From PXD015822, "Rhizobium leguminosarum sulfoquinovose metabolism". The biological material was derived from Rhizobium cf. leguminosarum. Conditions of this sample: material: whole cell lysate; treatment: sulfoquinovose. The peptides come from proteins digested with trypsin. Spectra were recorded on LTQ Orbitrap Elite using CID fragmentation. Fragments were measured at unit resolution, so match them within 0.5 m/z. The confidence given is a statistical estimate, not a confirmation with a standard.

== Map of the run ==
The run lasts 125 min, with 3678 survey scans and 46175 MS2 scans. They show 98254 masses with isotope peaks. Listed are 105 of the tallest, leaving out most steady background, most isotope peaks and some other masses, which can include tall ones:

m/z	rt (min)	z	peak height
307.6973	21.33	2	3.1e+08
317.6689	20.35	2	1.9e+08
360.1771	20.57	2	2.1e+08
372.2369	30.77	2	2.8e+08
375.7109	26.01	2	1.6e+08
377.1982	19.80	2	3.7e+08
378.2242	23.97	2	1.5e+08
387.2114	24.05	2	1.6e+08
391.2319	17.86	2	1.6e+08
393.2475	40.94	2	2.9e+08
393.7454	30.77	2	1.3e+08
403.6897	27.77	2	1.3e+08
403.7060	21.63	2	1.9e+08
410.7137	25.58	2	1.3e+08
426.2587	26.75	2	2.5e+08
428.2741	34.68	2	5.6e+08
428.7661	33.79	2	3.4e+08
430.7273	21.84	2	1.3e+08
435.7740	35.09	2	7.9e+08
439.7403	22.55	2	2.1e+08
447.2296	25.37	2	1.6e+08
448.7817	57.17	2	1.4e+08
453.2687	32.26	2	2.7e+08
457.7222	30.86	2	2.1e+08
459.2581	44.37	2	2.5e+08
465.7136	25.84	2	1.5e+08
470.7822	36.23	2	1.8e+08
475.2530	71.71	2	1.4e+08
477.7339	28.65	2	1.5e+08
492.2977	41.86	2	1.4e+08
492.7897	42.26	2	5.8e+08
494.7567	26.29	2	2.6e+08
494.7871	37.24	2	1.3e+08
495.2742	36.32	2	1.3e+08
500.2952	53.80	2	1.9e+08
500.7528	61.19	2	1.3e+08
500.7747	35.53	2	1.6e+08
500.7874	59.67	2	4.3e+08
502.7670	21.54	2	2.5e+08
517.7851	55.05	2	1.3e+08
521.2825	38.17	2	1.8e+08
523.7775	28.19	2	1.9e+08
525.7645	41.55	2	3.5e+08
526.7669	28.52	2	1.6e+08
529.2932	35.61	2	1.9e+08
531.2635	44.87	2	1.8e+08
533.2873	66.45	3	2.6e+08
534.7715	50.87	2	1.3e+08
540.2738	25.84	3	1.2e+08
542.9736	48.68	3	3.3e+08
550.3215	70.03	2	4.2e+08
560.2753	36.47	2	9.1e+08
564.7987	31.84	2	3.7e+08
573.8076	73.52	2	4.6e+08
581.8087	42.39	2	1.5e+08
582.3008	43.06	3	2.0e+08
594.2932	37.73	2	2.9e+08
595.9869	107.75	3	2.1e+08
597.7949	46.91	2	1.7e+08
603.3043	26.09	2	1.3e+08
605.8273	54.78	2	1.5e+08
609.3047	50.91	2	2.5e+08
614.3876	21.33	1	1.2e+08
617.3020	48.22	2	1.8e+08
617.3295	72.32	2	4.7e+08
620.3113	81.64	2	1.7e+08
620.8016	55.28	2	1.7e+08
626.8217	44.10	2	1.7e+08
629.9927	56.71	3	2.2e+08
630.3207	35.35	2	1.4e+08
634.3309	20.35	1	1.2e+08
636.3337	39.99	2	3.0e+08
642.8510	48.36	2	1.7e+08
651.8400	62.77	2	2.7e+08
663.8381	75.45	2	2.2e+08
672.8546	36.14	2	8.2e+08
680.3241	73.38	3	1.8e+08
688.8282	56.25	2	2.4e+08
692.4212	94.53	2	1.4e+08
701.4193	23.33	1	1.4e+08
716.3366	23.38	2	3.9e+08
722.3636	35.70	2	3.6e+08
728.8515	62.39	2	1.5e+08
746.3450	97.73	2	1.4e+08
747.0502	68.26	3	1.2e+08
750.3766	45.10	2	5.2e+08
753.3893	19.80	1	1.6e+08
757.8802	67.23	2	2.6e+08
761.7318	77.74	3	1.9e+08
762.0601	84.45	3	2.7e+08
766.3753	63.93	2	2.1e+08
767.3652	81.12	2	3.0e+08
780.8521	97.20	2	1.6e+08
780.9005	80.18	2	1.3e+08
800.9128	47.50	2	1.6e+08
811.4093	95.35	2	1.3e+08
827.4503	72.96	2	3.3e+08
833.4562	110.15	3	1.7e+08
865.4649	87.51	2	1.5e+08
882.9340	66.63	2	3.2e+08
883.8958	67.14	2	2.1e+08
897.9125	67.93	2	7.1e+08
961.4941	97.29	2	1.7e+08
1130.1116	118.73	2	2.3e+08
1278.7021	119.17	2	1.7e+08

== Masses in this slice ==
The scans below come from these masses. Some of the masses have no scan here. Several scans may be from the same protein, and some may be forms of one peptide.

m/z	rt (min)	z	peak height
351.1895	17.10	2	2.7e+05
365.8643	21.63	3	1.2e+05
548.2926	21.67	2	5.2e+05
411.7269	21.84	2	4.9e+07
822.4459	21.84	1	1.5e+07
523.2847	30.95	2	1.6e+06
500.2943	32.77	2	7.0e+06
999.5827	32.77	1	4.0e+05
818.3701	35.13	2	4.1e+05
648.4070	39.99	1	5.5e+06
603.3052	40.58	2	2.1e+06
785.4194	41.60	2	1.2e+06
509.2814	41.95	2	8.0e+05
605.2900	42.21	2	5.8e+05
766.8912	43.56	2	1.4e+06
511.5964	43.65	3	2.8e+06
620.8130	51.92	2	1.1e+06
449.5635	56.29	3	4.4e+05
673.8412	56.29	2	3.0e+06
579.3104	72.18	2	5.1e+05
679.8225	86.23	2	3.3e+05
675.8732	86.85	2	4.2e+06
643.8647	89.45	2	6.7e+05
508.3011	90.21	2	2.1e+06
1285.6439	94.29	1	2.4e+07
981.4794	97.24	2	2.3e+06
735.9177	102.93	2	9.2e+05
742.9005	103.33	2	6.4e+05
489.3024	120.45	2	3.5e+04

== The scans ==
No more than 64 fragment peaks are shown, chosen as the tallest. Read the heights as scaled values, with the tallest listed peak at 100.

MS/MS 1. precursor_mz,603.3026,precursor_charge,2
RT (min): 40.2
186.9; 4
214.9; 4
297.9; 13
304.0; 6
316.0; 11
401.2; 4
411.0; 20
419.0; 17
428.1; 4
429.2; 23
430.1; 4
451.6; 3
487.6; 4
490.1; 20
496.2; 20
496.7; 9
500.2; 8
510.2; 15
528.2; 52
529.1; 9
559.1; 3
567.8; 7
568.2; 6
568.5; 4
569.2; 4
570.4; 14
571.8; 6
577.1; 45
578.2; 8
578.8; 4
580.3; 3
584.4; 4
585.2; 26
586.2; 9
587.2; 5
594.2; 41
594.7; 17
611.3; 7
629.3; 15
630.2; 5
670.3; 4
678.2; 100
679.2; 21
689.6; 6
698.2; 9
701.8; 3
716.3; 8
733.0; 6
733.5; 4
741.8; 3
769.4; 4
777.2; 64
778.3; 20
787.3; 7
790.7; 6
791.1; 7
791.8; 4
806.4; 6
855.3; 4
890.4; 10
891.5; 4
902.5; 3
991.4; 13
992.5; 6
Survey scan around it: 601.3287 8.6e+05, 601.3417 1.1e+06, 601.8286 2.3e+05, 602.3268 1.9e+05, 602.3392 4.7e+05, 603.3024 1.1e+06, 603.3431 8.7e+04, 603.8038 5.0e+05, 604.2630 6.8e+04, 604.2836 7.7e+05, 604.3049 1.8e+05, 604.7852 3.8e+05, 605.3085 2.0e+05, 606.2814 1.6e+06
ID: DVTLVTSADER
How sure: almost certain
Competing matches: none
Peak assignments: 304.0 = y2 +ER; 419.0 = y3 +D; 490.1 = y4 +A; 577.1 = y5 +S; 678.2 = y6 +T; 777.2 = y7 +V; 890.4 = y8 +L; 991.4 = y9 +T; 496.2 = y9^2; 316.0 = b3 +DVT; 429.2 = b4 +L; 528.2 = b5 +V; 629.3 = b6 +T; 716.3 = b7 +S; 787.3 = b8 +A; 902.5 = b9 +D; 559.1 = y5-18; 411.0 = b4-18; 510.2 = b5-18; 611.3 = b6-18; 698.2 = b7-18; 769.4 = b8-18; 186.9 = a2; 500.2 = a5; 594.2 = prec-18^2; 430.1 = b4 iso1; 529.1 = b5 iso1; 578.2 = y5 iso1; 630.2 = b6 iso1; 679.2 = y6 iso1; 778.3 = y7 iso1; 891.5 = y8 iso1; 992.5 = y9 iso1

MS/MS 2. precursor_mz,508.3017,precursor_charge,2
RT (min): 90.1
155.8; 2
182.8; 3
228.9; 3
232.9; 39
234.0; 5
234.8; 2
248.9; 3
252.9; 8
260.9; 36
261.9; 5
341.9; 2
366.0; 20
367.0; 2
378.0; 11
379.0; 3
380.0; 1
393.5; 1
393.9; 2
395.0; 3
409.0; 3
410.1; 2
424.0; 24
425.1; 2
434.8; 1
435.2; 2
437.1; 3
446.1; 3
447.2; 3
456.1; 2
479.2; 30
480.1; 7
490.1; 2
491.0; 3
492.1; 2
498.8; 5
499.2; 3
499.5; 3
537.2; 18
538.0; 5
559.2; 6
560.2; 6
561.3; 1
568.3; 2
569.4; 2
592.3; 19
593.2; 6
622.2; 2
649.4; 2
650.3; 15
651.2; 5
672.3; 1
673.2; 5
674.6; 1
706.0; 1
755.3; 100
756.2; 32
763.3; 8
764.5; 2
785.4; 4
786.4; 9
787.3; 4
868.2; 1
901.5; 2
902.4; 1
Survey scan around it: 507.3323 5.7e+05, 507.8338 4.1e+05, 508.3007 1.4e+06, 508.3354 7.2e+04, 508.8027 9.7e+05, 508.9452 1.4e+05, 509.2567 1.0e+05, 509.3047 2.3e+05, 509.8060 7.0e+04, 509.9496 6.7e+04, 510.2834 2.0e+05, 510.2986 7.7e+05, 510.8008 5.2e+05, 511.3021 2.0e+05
ID: unknown

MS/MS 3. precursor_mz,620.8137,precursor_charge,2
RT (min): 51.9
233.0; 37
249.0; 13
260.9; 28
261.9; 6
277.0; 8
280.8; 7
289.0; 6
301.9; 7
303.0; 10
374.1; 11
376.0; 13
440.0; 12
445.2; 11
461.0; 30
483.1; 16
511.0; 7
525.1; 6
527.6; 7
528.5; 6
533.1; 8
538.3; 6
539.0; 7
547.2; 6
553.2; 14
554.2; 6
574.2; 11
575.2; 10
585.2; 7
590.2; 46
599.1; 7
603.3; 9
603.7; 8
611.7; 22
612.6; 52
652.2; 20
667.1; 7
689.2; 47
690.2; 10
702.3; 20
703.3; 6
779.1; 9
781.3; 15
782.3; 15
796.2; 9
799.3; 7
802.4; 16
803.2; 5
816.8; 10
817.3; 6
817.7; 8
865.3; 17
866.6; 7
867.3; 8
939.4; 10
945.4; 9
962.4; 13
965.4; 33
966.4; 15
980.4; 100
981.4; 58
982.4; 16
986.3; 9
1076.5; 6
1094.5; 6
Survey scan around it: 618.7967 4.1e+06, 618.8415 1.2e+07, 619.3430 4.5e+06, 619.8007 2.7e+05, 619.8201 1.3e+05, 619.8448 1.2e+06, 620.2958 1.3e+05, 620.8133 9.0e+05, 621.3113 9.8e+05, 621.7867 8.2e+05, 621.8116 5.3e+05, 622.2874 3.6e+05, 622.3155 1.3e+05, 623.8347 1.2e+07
ID: FIDYQEALNK
How sure: almost certain
Competing matches: none
Peak assignments: 374.1 = y3 +LNK; 445.2 = y4 +A; 574.2 = y5 +E; 702.3 = y6 +Q; 865.3 = y7 +Y; 980.4 = y8 +D; 547.2 = y9^2 +I; 376.0 = b3 +FID; 539.0 = b4 +Y; 667.1 = b5 +Q; 796.2 = b6 +E; 867.3 = b7 +A; 1094.5 = b9 +LN; 779.1 = b6-17; 233.0 = a2; 260.9 = y2 or b2; 962.4 = b8-18 or y8-18; 611.7 = prec-18^2; 612.6 = prec-17^2; 703.3 = y6 iso1; 981.4 = y8 iso1

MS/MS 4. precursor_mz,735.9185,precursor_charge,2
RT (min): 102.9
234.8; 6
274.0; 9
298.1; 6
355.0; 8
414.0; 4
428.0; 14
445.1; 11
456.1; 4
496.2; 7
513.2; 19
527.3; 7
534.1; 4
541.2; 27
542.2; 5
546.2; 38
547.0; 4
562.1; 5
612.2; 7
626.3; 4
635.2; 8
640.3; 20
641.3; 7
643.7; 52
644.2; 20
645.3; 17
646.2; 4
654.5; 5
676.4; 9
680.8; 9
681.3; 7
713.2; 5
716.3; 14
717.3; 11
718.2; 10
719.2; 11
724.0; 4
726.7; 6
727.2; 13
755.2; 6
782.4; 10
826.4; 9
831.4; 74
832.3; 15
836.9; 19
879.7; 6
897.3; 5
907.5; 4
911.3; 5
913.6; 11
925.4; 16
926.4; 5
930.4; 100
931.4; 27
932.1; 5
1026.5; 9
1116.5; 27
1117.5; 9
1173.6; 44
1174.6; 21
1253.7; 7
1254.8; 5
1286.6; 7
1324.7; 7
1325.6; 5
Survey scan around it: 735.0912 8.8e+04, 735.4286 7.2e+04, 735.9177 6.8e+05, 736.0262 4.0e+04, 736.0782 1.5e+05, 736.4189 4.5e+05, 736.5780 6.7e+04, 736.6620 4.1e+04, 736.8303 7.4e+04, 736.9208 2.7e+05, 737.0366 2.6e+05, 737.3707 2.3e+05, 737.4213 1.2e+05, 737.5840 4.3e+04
ID: ALLGWVDAVTNIAK
How sure: highly likely
Competing matches: ALLGWVDAVTNLAK [less likely]
The sequence fits with Ile and with Leu.
Peak assignments (first sequence): 445.1 = y4; 546.2 = y5 +T; 645.3 = y6 +V; 716.3 = y7 +A; 831.4 = y8 +D; 930.4 = y9 +V; 1116.5 = y10 +W; 1173.6 = y11 +G; 1286.6 = y12 +L; 643.7 = y12^2; 298.1 = b3 +ALL; 355.0 = b4 +G; 541.2 = b5 +W; 640.3 = b6 +V; 755.2 = b7 +D; 826.4 = b8 +A; 925.4 = b9 +V; 1026.5 = b10 +T; 1253.7 = b12 +NI; 1324.7 = b13 +A; 907.5 = b9-18; 513.2 = a5; 612.2 = a6; 542.2 = b5 iso1; 547.0 = y5 iso1; 641.3 = b6 iso1; 646.2 = y6 iso1; 832.3 = y8 iso1; 926.4 = b9 iso1; 931.4 = y9 iso1; 1117.5 = y10 iso1; 1174.6 = y11 iso1; 1254.8 = b12 iso1; 1325.6 = b13 iso1

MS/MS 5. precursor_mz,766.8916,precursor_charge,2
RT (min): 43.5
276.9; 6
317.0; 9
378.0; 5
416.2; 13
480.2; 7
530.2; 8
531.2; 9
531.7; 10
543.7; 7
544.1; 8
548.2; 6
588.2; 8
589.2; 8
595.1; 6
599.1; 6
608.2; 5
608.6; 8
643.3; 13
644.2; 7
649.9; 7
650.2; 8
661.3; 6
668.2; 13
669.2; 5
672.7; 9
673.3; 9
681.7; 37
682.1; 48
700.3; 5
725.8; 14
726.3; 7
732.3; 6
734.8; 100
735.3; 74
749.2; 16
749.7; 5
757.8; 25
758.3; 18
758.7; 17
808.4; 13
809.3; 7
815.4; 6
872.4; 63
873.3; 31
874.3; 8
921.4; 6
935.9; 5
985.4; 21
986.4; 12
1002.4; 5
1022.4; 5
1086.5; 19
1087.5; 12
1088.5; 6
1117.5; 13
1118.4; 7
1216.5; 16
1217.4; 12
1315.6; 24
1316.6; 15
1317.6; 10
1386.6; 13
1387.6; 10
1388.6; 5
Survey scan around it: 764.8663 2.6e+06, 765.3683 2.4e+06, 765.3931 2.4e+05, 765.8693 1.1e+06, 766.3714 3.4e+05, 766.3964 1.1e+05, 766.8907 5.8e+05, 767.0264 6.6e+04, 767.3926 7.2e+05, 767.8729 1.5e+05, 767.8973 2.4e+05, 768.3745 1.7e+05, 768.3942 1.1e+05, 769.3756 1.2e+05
ID: AVFETLGM[+15.9949]HDVVAK
How sure: almost certain
Competing matches: none
Peak assignments: 317.0 = y3 +VAK; 416.2 = y4 +V; 531.2 = y5 +D; 668.2 = y6 +H; 815.4 = y7 +M[+15.9949]; 872.4 = y8 +G; 985.4 = y9 +L; 1086.5 = y10 +T; 543.7 = y10^2; 608.2 = y11^2 +E; 682.1 = y12^2 +F; 548.2 = b5; 661.3 = b6 +L; 1002.4 = b9 +GM[+15.9949]H; 1117.5 = b10 +D; 1216.5 = b11 +V; 1315.6 = b12 +V; 1386.6 = b13 +A; 672.7 = y12-18^2; 530.2 = b5-18; 643.3 = b6-18; 700.3 = b7-18; 757.8 = prec-18^2; 669.2 = y6 iso1; 873.3 = y8 iso1; 986.4 = y9 iso1; 1087.5 = y10 iso1; 1118.4 = b10 iso1; 1217.4 = b11 iso1; 1316.6 = b12 iso1; 1387.6 = b13 iso1

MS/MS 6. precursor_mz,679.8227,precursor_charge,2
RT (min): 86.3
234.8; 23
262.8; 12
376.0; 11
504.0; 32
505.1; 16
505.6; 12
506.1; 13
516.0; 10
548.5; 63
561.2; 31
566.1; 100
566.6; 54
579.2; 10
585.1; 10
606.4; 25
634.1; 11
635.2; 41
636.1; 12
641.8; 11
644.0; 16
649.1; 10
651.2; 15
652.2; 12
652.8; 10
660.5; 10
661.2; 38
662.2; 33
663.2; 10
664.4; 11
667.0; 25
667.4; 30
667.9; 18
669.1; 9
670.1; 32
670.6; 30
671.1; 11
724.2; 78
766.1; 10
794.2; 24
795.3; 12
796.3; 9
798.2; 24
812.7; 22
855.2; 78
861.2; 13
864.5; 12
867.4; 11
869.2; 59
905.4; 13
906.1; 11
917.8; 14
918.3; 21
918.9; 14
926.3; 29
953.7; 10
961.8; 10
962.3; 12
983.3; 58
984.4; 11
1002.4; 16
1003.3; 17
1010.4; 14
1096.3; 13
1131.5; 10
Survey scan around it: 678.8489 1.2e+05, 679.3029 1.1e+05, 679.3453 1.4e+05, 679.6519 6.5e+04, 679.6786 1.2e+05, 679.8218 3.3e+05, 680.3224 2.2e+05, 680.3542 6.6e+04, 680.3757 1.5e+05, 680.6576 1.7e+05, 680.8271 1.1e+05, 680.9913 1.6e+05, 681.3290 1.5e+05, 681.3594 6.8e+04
ID: DFLGAMYDTGIR
How sure: almost certain
Competing matches: none
Peak assignments: 561.2 = y5; 724.2 = y6 +Y; 855.2 = y7 +M; 926.3 = y8 +A; 983.3 = y9 +G; 1096.3 = y10 +L; 548.5 = y10^2; 262.8 = b2 +DF; 376.0 = b3 +L; 504.0 = b5 +GA; 635.2 = b6 +M; 798.2 = b7 +Y; 670.6 = prec-18^2; 636.1 = b6 iso1; 984.4 = y9 iso1

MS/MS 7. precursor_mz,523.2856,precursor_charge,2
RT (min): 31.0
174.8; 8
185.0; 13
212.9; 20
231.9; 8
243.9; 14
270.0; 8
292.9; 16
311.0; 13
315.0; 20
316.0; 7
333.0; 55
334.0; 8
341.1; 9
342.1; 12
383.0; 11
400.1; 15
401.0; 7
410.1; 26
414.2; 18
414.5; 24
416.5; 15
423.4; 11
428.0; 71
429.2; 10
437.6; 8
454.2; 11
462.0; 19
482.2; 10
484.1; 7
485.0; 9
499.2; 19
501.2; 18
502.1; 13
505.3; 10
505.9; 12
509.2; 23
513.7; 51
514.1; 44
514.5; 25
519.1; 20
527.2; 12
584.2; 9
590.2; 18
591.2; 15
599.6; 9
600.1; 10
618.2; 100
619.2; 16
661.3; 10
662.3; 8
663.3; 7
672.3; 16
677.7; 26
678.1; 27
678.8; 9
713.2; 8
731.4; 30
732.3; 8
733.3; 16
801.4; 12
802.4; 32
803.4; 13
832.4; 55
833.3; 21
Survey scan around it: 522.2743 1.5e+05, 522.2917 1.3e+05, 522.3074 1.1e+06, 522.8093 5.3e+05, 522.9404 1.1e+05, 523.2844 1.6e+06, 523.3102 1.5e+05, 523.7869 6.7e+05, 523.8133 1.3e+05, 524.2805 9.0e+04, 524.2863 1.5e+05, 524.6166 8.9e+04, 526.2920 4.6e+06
ID: SGVALVGETGR
How sure: almost certain
Competing matches: none
Peak assignments: 231.9 = y2 +GR; 333.0 = y3 +T; 462.0 = y4 +E; 519.1 = y5 +G; 618.2 = y6 +V; 731.4 = y7 +L; 802.4 = y8 +A; 243.9 = b3 +SGV; 315.0 = b4 +A; 428.0 = b5 +L; 527.2 = b6 +V; 584.2 = b7 +G; 410.1 = b5-18; 509.2 = b6-18; 514.1 = prec-18^2; 429.2 = b5 iso1; 619.2 = y6 iso1; 732.3 = y7 iso1; 803.4 = y8 iso1

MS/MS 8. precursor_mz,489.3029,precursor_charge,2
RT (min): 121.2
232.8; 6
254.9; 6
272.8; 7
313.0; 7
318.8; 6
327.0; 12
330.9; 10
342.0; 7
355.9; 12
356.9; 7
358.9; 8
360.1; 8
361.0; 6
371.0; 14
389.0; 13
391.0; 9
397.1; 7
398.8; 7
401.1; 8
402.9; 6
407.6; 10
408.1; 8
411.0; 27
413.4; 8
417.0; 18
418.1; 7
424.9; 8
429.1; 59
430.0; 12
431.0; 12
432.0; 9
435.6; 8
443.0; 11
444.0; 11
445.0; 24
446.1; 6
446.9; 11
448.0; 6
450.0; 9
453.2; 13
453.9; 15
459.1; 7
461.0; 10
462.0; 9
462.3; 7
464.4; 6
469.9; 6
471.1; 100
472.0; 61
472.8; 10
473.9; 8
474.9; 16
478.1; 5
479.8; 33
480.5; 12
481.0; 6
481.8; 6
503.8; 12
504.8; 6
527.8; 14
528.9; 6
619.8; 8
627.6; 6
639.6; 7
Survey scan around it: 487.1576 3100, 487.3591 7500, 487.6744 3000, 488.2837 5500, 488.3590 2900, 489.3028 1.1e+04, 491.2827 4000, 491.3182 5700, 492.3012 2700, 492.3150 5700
ID: none found

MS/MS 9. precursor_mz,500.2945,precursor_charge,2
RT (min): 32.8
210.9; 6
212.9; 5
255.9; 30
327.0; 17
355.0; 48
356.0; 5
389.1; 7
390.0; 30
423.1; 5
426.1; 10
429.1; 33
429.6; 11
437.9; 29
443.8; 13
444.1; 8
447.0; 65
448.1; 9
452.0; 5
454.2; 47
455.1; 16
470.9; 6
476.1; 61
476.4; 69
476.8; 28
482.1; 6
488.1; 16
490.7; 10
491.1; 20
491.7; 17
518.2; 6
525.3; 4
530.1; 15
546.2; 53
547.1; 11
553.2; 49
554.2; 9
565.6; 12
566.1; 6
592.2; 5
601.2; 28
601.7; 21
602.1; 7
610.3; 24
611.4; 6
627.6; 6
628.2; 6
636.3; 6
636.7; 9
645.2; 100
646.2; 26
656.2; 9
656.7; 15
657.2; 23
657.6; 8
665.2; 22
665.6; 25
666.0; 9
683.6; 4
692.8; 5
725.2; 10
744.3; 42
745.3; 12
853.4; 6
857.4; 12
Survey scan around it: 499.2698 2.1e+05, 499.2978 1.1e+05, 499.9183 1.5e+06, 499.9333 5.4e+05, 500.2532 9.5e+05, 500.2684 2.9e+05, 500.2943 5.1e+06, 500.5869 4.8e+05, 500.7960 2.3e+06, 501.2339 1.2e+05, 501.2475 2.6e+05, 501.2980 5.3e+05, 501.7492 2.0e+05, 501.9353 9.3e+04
ID: AALVVVGDQK
How sure: almost certain
Competing matches: none
Peak assignments: 390.0 = y3 +DQK; 447.0 = y4 +G; 546.2 = y5 +V; 645.2 = y6 +V; 744.3 = y7 +V; 857.4 = y8 +L; 255.9 = b3 +AAL; 355.0 = b4 +V; 454.2 = b5 +V; 553.2 = b6 +V; 610.3 = b7 +G; 725.2 = b8 +D; 853.4 = b9 +Q; 628.2 = y6-17; 592.2 = b7-18; 327.0 = a4; 525.3 = a6; 429.1 = y8^2 or y4-18; 491.1 = prec-18^2; 356.0 = b4 iso1; 448.1 = y4 iso1; 455.1 = b5 iso1; 547.1 = y5 iso1; 554.2 = b6 iso1; 611.4 = b7 iso1; 646.2 = y6 iso1; 745.3 = y7 iso1

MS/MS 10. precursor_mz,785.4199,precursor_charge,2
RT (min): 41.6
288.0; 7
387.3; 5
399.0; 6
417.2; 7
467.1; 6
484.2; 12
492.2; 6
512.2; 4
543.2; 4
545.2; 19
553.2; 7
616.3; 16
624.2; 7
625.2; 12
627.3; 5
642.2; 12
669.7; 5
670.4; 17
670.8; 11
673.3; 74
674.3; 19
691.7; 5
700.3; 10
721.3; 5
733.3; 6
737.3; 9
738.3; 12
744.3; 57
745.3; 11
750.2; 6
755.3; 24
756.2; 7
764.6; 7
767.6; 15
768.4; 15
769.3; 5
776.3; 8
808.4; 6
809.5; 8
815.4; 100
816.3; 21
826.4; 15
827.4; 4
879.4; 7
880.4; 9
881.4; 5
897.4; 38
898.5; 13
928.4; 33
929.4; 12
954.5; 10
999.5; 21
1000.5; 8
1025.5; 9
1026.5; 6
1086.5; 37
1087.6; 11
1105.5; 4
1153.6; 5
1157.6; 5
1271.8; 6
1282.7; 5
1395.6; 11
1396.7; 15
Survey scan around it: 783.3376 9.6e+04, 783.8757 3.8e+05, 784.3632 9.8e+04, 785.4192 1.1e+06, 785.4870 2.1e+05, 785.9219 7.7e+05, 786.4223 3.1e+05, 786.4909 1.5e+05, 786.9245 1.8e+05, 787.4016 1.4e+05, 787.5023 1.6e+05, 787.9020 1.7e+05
ID: VAQNASAIAAGAQEIR
How sure: almost certain
Competing matches: none
Peak assignments: 288.0 = y2 +IR; 417.2 = y3 +E; 545.2 = y4 +Q; 616.3 = y5 +A; 673.3 = y6 +G; 744.3 = y7 +A; 815.4 = y8 +A; 928.4 = y9 +I; 999.5 = y10 +A; 1086.5 = y11 +S; 1157.6 = y12 +A; 700.3 = y14^2 +QN; 484.2 = b5; 642.2 = b7 +SA; 755.3 = b8 +I; 826.4 = b9 +A; 897.4 = b10 +A; 954.5 = b11 +G; 1025.5 = b12 +A; 1153.6 = b13 +Q; 1282.7 = b14 +E; 1395.6 = b15 +I; 627.3 = y13-18^2; 467.1 = b5-17; 553.2 = b6-18; 624.2 = b7-18; 625.2 = b7-17; 737.3 = b8-18; 738.3 = b8-17; 808.4 = b9-18; 879.4 = b10-18; 880.4 = b10-17; 543.2 = a6; 776.3 = prec-18^2; 674.3 = y6 iso1; 745.3 = y7 iso1; 756.2 = b8 iso1; 816.3 = y8 iso1; 827.4 = b9 iso1; 881.4 = b10-17 iso1; 898.5 = b10 iso1; 929.4 = y9 iso1; 1000.5 = y10 iso1; 1026.5 = b12 iso1; 1087.6 = y11 iso1

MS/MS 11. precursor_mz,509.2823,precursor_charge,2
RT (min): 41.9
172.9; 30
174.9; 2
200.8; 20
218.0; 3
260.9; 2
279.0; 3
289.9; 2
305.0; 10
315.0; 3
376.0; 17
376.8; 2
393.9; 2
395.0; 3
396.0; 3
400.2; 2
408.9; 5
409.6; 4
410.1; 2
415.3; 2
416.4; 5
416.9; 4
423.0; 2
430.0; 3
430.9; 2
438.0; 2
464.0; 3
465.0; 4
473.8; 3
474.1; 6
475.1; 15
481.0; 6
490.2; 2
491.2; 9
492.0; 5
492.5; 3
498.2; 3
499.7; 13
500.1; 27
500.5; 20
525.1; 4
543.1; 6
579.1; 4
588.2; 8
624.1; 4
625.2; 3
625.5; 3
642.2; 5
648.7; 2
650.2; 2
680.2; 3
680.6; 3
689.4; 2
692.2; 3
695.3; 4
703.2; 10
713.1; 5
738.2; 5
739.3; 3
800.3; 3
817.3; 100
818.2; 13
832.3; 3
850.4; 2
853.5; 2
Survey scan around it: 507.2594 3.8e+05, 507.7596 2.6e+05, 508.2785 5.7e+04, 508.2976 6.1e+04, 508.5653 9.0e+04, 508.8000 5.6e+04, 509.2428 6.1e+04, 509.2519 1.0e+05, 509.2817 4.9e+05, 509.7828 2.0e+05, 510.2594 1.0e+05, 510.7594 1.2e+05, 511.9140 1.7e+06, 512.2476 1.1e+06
ID: SINDLVASAK
How sure: almost certain
Competing matches: none
Peak assignments: 218.0 = y2 +AK; 305.0 = y3 +S; 376.0 = y4 +A; 475.1 = y5 +V; 588.2 = y6 +L; 703.2 = y7 +D; 817.3 = y8 +N; 200.8 = b2 +SI; 315.0 = b3 +N; 430.0 = b4 +D; 543.1 = b5 +L; 642.2 = b6 +V; 713.1 = b7 +A; 525.1 = b5-18; 624.1 = b6-18; 695.3 = b7-18; 172.9 = a2; 500.1 = prec-18^2; 376.8 = y4 iso1; 818.2 = y8 iso1

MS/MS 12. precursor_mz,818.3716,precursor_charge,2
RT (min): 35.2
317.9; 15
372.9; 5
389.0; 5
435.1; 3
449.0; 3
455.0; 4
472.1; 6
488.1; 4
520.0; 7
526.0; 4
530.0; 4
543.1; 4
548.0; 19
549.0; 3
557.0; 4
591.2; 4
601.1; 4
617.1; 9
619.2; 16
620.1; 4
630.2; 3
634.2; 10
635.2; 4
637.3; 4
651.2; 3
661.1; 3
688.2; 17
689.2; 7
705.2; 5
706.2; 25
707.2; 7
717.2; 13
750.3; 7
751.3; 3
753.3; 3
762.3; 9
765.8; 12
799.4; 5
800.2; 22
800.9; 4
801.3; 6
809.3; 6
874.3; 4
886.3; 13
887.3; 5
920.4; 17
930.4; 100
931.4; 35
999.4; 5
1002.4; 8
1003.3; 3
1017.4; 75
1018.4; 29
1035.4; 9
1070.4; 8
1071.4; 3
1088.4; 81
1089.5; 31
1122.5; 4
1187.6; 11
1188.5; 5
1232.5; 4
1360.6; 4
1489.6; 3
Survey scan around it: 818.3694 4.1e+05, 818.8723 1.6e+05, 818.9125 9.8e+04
ID: MADMVASPAGATEQEK
How sure: almost certain
Competing matches: none
Peak assignments: 634.2 = y5; 705.2 = y6 +A; 762.3 = y7 +G; 930.4 = y9 +PA; 1017.4 = y10 +S; 1088.4 = y11 +A; 1187.6 = y12 +V; 717.2 = y14^2 +DM; 317.9 = b3 +MAD; 449.0 = b4 +M; 548.0 = b5 +V; 619.2 = b6 +A; 706.2 = b7 +S; 874.3 = b9 +PA; 1002.4 = b11 +GA; 1232.5 = b13 +TE; 1360.6 = b14 +Q; 1489.6 = b15 +E; 999.4 = y10-18; 1070.4 = y11-18; 530.0 = b5-18; 601.1 = b6-18; 591.2 = a6; 688.2 = b7-18 or y6-17; 809.3 = prec-18^2; 549.0 = b5 iso1; 620.1 = b6 iso1; 635.2 = y5 iso1; 707.2 = b7 iso1; 1003.3 = b11 iso1; 1018.4 = y10 iso1; 1089.5 = y11 iso1; 1188.5 = y12 iso1

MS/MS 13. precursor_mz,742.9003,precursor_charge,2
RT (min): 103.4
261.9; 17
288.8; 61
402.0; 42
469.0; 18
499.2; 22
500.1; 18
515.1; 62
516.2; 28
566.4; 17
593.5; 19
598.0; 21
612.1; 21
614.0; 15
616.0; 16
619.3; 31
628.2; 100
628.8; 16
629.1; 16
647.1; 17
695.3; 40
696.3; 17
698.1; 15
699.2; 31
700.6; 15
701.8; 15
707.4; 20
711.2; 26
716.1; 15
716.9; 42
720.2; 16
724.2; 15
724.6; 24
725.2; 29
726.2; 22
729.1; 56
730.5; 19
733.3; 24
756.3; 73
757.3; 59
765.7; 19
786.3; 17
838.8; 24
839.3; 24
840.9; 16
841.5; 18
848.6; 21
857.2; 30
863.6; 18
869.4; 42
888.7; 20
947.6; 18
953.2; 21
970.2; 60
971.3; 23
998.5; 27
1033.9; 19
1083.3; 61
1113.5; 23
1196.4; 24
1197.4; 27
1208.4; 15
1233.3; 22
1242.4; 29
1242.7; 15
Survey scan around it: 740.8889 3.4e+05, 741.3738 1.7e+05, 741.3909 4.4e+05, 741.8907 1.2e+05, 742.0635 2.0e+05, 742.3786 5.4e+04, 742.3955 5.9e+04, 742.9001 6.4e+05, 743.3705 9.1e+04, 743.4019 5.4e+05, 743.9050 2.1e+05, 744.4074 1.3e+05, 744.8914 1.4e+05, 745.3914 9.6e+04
ID: ELEDELGALLLNR
How sure: almost certain
Competing matches: none
Peak assignments: 288.8 = y2 +NR; 402.0 = y3 +L; 515.1 = y4 +L; 628.2 = y5 +L; 699.2 = y6 +A; 756.3 = y7 +G; 869.4 = y8 +L; 998.5 = y9 +E; 1113.5 = y10 +D; 1242.4 = y11 +E; 616.0 = b5; 729.1 = b6 +L; 786.3 = b7 +G; 857.2 = b8 +A; 970.2 = b9 +L; 1083.3 = b10 +L; 1196.4 = b11 +L; 469.0 = b4-18; 598.0 = b5-18; 711.2 = b6-18; 516.2 = y4 iso1; 971.3 = b9 iso1

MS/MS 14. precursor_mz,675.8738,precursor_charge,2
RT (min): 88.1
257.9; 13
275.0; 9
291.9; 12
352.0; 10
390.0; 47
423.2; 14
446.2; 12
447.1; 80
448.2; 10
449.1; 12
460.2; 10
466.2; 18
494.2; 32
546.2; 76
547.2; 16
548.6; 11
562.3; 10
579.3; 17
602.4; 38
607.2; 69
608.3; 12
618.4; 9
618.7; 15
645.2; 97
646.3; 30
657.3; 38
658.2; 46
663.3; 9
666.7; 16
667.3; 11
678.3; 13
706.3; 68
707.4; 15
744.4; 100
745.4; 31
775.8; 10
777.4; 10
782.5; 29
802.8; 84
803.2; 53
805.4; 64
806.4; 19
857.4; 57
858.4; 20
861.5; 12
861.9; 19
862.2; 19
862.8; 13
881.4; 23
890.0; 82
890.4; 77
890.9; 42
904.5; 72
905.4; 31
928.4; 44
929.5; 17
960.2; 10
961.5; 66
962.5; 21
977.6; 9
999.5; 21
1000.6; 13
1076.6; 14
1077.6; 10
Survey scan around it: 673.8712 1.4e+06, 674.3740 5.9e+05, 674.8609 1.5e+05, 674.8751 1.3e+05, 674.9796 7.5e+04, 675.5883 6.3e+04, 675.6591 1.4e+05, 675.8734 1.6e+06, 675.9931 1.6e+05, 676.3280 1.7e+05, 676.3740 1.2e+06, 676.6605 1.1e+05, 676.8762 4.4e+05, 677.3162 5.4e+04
Relative to scan 9, this peptide measures about 351.16 Da heavier. Recurring here: scan 9's y3, y4, y5, y6, y7 and y8. Moved by the same mass: that scan's b3 to 607.2 (b6 here), b4 to 706.3 (b7 here), b5 to 805.4 (b8 here), b6 to 904.5 (b9 here), b7 to 961.5 (b10 here).
ID: FGFAALVVVGDQK
How sure: almost certain
Competing matches: none
Peak assignments: 275.0 = y2 +QK; 390.0 = y3 +D; 447.1 = y4 +G; 546.2 = y5 +V; 645.2 = y6 +V; 744.4 = y7 +V; 857.4 = y8 +L; 928.4 = y9 +A; 999.5 = y10 +A; 602.4 = y12^2 +GF; 352.0 = b3 +FGF; 423.2 = b4 +A; 494.2 = b5 +A; 607.2 = b6 +L; 706.3 = b7 +V; 805.4 = b8 +V; 904.5 = b9 +V; 961.5 = b10 +G; 1076.6 = b11 +D; 466.2 = a5; 579.3 = a6; 678.3 = a7; 777.4 = a8; 666.7 = prec-18^2; 448.2 = y4 iso1; 547.2 = y5 iso1; 608.3 = b6 iso1; 646.3 = y6 iso1; 707.4 = b7 iso1; 745.4 = y7 iso1; 806.4 = b8 iso1; 858.4 = y8 iso1; 905.4 = b9 iso1; 929.5 = y9 iso1; 962.5 = b10 iso1; 1000.6 = y10 iso1; 1077.6 = b11 iso1

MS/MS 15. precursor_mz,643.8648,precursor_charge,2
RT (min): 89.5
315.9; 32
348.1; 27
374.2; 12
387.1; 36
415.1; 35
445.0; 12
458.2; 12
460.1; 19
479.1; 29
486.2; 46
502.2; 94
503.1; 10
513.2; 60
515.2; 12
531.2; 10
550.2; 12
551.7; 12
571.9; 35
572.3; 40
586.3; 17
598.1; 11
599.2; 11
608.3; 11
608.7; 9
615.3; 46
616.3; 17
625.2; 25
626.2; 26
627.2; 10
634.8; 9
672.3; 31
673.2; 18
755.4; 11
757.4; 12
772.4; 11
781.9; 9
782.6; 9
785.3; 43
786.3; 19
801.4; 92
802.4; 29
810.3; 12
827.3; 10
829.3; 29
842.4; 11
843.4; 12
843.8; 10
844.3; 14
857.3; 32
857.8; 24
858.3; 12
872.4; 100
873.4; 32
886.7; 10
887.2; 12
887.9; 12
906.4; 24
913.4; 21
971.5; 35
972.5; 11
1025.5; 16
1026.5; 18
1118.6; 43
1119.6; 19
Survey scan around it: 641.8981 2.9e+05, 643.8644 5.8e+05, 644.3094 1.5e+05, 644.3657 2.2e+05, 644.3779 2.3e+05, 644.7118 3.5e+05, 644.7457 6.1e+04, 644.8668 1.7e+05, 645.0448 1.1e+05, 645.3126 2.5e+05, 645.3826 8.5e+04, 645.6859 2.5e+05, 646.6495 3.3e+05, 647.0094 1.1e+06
ID: PAFVAWLGAINK
How sure: almost certain
Competing matches: none
Peak assignments: 374.2 = y3 +INK; 502.2 = y5 +GA; 615.3 = y6 +L; 801.4 = y7 +W; 872.4 = y8 +A; 971.5 = y9 +V; 1118.6 = y10 +F; 315.9 = b3 +PAF; 415.1 = b4 +V; 486.2 = b5 +A; 672.3 = b6 +W; 785.3 = b7 +L; 842.4 = b8 +G; 913.4 = b9 +A; 1026.5 = b10 +I; 458.2 = a5; 757.4 = a7; 634.8 = prec-18^2; 503.1 = y5 iso1; 616.3 = y6 iso1; 673.2 = b6 iso1; 786.3 = b7 iso1; 802.4 = y7 iso1; 873.4 = y8 iso1; 972.5 = y9 iso1; 1119.6 = y10 iso1

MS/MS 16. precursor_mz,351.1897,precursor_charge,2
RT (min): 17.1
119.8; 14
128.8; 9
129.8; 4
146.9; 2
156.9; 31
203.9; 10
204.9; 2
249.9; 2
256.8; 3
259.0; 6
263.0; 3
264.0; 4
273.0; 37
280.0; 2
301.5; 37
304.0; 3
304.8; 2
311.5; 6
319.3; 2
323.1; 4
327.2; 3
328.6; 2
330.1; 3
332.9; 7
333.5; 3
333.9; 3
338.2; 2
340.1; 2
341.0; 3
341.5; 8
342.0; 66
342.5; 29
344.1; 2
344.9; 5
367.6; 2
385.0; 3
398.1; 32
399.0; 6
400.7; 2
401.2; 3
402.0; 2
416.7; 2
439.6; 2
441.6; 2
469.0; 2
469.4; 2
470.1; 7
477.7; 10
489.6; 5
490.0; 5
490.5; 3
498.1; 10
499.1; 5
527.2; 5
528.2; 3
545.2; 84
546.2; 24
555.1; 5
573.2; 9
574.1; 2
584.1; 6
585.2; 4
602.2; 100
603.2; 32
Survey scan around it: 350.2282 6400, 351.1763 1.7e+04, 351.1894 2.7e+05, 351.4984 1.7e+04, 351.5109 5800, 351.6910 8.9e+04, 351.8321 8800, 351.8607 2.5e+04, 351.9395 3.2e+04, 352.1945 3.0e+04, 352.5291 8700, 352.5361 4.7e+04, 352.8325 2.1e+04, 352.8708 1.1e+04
ID: VGFGHGK
How sure: almost certain
Competing matches: none
Peak assignments: 203.9 = y2 +GK; 341.0 = y3 +H; 398.1 = y4 +G; 545.2 = y5 +F; 273.0 = y5^2; 602.2 = y6 +G; 301.5 = y6^2; 156.9 = b2 +VG; 304.0 = b3 +F; 498.1 = b5 +GH; 555.1 = b6 +G; 323.1 = y3-18; 470.1 = a5; 342.0 = prec-18^2; 119.8 = imm. F; 399.0 = y4 iso1; 499.1 = b5 iso1; 546.2 = y5 iso1; 603.2 = y6 iso1

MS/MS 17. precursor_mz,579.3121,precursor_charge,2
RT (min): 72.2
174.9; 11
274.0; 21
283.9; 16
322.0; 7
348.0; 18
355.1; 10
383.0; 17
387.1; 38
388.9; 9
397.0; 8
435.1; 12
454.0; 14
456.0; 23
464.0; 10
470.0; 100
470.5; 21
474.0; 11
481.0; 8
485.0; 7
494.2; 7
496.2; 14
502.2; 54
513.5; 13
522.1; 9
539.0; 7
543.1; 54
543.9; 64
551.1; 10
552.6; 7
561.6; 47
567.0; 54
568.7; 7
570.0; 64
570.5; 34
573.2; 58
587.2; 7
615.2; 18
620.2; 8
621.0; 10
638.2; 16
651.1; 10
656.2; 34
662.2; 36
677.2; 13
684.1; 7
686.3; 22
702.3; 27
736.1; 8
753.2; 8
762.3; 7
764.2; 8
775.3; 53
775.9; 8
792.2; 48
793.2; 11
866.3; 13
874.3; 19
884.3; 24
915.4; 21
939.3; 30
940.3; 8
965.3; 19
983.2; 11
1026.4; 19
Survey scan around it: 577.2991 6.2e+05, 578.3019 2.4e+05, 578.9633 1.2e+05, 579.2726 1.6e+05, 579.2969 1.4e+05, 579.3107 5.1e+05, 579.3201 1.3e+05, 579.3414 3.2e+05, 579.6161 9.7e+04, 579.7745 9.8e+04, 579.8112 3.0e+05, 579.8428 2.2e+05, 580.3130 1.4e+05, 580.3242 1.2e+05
ID: EIDNLADLVR
How sure: highly likely
Competing matches: none
Peak assignments: 174.9 = y1 +R; 274.0 = y2 +V; 387.1 = y3 +L; 502.2 = y4 +D; 573.2 = y5 +A; 686.3 = y6 +L; 915.4 = y8 +DN; 656.2 = b6; 884.3 = b8 +DL; 983.2 = b9 +V; 485.0 = y4-17; 454.0 = b4-18; 638.2 = b6-18; 753.2 = b7-18; 866.3 = b8-18; 965.3 = b9-18; 570.0 = prec-18^2

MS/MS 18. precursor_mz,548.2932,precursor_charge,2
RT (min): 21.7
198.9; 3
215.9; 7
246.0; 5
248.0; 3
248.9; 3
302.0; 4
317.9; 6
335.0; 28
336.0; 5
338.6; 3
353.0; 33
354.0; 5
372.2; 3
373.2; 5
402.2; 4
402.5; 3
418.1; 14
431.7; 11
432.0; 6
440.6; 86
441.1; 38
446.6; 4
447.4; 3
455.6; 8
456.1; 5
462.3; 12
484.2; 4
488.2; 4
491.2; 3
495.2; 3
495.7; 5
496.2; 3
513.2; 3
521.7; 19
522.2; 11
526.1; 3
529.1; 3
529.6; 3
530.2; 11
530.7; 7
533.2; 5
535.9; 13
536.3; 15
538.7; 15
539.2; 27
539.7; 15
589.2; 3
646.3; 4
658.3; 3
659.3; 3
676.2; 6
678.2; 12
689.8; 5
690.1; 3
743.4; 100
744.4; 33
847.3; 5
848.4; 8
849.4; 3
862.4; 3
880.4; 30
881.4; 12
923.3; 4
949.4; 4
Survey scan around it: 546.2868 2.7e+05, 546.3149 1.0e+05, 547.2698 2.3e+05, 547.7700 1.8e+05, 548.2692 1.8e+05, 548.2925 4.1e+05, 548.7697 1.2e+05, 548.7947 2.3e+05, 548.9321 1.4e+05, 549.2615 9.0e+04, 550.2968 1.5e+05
ID: SQHPLDAVTK
How sure: almost certain
Competing matches: none
Peak assignments: 248.0 = y2 +TK; 418.1 = y4 +AV; 533.2 = y5 +D; 646.3 = y6 +L; 743.4 = y7 +P; 880.4 = y8 +H; 440.6 = y8^2; 353.0 = b3 +SQH; 678.2 = b6 +PLD; 848.4 = b8 +AV; 949.4 = b9 +T; 862.4 = y8-18; 431.7 = y8-18^2; 198.9 = b2-17; 335.0 = b3-18; 432.0 = b4-18; 539.2 = prec-18^2; 354.0 = b3 iso1; 744.4 = y7 iso1; 849.4 = b8 iso1; 881.4 = y8 iso1

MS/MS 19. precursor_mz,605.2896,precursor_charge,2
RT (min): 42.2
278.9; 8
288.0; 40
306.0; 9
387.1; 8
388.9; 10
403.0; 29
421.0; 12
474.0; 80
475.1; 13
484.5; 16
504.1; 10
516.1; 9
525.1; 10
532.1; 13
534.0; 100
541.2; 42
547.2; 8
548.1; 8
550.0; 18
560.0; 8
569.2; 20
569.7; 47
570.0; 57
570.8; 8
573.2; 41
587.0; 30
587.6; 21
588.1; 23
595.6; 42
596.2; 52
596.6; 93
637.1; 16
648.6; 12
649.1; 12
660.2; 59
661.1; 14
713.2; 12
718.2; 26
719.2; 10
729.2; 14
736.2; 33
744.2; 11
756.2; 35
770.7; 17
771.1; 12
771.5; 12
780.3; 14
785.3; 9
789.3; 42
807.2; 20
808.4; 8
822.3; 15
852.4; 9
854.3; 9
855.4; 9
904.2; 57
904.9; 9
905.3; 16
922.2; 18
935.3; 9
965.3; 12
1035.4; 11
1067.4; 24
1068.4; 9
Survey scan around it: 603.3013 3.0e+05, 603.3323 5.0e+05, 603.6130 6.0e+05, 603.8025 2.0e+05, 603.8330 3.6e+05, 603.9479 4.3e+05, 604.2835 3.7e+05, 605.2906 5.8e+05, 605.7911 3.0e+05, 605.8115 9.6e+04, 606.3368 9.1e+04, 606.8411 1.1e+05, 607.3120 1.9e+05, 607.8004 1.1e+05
ID: AAYDESVADLR
How sure: almost certain
Competing matches: none
Peak assignments: 474.0 = y4; 573.2 = y5 +V; 660.2 = y6 +S; 789.3 = y7 +E; 904.2 = y8 +D; 1067.4 = y9 +Y; 534.0 = y9^2; 570.0 = y10^2 +A; 306.0 = b3 +AAY; 421.0 = b4 +D; 550.0 = b5 +E; 637.1 = b6 +S; 736.2 = b7 +V; 807.2 = b8 +A; 922.2 = b9 +D; 1035.4 = b10 +L; 532.1 = b5-18; 718.2 = b7-18; 288.0 = y2 or b3-18; 403.0 = y3 or b4-18; 596.6 = prec-18^2; 475.1 = y4 iso1; 661.1 = y6 iso1; 719.2 = b7-18 iso1; 808.4 = b8 iso1; 1068.4 = y9 iso1

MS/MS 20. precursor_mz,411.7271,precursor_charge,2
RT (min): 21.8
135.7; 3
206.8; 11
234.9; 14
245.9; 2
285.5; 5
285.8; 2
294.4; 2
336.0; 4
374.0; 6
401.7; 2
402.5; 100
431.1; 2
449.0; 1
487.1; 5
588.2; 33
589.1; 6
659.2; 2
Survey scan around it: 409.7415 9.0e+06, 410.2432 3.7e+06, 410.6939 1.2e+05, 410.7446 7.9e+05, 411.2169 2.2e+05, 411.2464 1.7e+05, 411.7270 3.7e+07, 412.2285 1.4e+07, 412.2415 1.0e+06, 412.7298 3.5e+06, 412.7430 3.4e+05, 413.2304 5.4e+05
ID: YATLQAR
How sure: almost certain
Competing matches: none
Peak assignments: 245.9 = y2 +AR; 374.0 = y3 +Q; 487.1 = y4 +L; 588.2 = y5 +T; 659.2 = y6 +A; 234.9 = b2 +YA; 336.0 = b3 +T; 449.0 = b4 +L; 285.5 = y5-18^2; 431.1 = b4-18; 206.8 = a2; 402.5 = prec-18^2; 589.1 = y5 iso1

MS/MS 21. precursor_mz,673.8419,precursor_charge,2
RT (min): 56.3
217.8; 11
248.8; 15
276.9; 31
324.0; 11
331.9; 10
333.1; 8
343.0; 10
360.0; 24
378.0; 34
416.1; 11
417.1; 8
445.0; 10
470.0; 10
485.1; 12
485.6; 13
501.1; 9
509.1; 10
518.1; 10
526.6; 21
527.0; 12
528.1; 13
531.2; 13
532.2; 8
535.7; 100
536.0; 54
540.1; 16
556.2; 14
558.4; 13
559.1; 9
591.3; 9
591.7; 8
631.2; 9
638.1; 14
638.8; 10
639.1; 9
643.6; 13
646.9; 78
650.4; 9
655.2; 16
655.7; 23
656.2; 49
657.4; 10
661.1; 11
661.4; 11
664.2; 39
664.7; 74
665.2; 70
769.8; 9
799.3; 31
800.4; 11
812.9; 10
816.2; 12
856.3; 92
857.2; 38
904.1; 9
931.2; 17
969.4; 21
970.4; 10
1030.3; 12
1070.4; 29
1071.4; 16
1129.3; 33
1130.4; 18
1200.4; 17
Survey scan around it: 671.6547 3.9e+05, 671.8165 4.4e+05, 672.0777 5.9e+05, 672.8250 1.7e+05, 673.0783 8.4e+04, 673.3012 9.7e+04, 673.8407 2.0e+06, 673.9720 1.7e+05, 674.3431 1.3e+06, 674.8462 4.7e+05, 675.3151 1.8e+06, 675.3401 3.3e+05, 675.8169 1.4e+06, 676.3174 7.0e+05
Relative to scan 5, the neutral mass is about 186.10 Da lighter. Shared peaks include scan 5's y4 and y5. Shifted by that mass: that scan's b9 to 816.2 (b7 here), b10 to 931.2 (b8 here), b11 to 1030.3 (b9 here), b12 to 1129.3 (b10 here), b13 to 1200.4 (b11 here).
ID: FETLGMHDVVAK
How sure: almost certain
Competing matches: none
Peak assignments: 416.1 = y4; 531.2 = y5 +D; 799.3 = y7 +MH; 856.3 = y8 +G; 969.4 = y9 +L; 485.1 = y9^2; 1070.4 = y10 +T; 535.7 = y10^2; 276.9 = b2 +FE; 378.0 = b3 +T; 816.2 = b7; 931.2 = b8 +D; 1030.3 = b9 +V; 1129.3 = b10 +V; 1200.4 = b11 +A; 360.0 = b3-18; 661.1 = b6-18; 664.7 = prec-18^2; 800.4 = y7 iso1; 857.2 = y8 iso1; 970.4 = y9 iso1; 1071.4 = y10 iso1; 1130.4 = b10 iso1

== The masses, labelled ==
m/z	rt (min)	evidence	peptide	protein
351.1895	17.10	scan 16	VGFGHGK	rpsE
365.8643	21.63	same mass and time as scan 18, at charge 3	SQHPLDAVTK	Carboxymuconolactone decarboxylase family protein (A0A7Y2R5F0)
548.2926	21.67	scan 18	SQHPLDAVTK	Carboxymuconolactone decarboxylase family protein (A0A7Y2R5F0)
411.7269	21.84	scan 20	YATLQAR	rpsE
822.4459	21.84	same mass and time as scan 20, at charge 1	YATLQAR	rpsE
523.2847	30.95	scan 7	SGVALVGETGR	Methyl-accepting chemotaxis protein (A0A444HWM5)
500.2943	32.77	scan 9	AALVVVGDQK	rpsE
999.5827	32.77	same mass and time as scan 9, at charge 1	AALVVVGDQK	rpsE
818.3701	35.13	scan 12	MADMVASPAGATEQEK	Methyl-accepting chemotaxis protein (A0A444HWM5)
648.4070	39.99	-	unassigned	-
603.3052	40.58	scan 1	DVTLVTSADER	Methyl-accepting chemotaxis protein (A0A444HWM5)
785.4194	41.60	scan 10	VAQNASAIAAGAQEIR	Methyl-accepting chemotaxis protein (A0A444HWM5)
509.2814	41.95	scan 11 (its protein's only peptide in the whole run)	SINDLVASAK	Uncharacterized protein (A0A154IP71) (rests on one peptide)
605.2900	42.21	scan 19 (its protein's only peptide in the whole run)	AAYDESVADLR	Secretion protein HlyD (A0A4Q1TKG0) (rests on one peptide)
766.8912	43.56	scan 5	AVFETLGM[+15.9949]HDVVAK	rpsE
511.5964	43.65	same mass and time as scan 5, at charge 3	AVFETLGM[+15.9949]HDVVAK	rpsE
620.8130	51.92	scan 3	FIDYQEALNK	Methyl-accepting chemotaxis protein (A0A444HWM5)
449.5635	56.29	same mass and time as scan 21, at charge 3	FETLGMHDVVAK	rpsE
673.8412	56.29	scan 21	FETLGMHDVVAK	rpsE
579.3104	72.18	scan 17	EIDNLADLVR	HTH-type transcriptional regulator TtuA (A0A154IRT3)
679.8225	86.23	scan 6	DFLGAMYDTGIR	Response regulator (A0A7Y2RAR7)
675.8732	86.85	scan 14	FGFAALVVVGDQK	rpsE
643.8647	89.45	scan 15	PAFVAWLGAINK	Methyl-accepting chemotaxis protein (A0A444HWM5)
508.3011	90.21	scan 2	unassigned	-
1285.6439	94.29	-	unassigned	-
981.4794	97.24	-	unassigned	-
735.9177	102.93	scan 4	ALLGWVDAVTNIAK	Carboxymuconolactone decarboxylase family protein (A0A7Y2R5F0)
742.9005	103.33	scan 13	ELEDELGALLLNR	HTH-type transcriptional regulator TtuA (A0A154IRT3)
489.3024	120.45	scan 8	unassigned	-

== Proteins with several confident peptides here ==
- Scans 1, 3, 7, 10, 12 and 15: 6 peptides of Methyl-accepting chemotaxis protein (EHI47_19565, A0A444HWM5, Rhizobium leguminosarum). These scans cover residues 72-82, 103-118, 160-181, 354-369 and 514-524 of its 649 residues.
- Scans 4 and 18: 2 peptides of Carboxymuconolactone decarboxylase family protein (HLI17_15130, A0A7Y2R5F0, Rhizobium laguerreae). These scans cover residues 87-100 and 142-151 of its 153 residues.
- Scans 5, 9, 14, 16, 20 and 21: 6 peptides of Small ribosomal subunit protein uS5 (rpsE, B5ZYV2, Rhizobium leguminosarum). These scans cover residues 42-54, 57-63, 125-138 and 173-179 of its 189 residues.
- Scans 13 and 17: 2 peptides of HTH-type transcriptional regulator TtuA (A4A59_06505, A0A154IRT3, Rhizobium leguminosarum). These scans cover residues 39-51 and 75-84 of its 297 residues.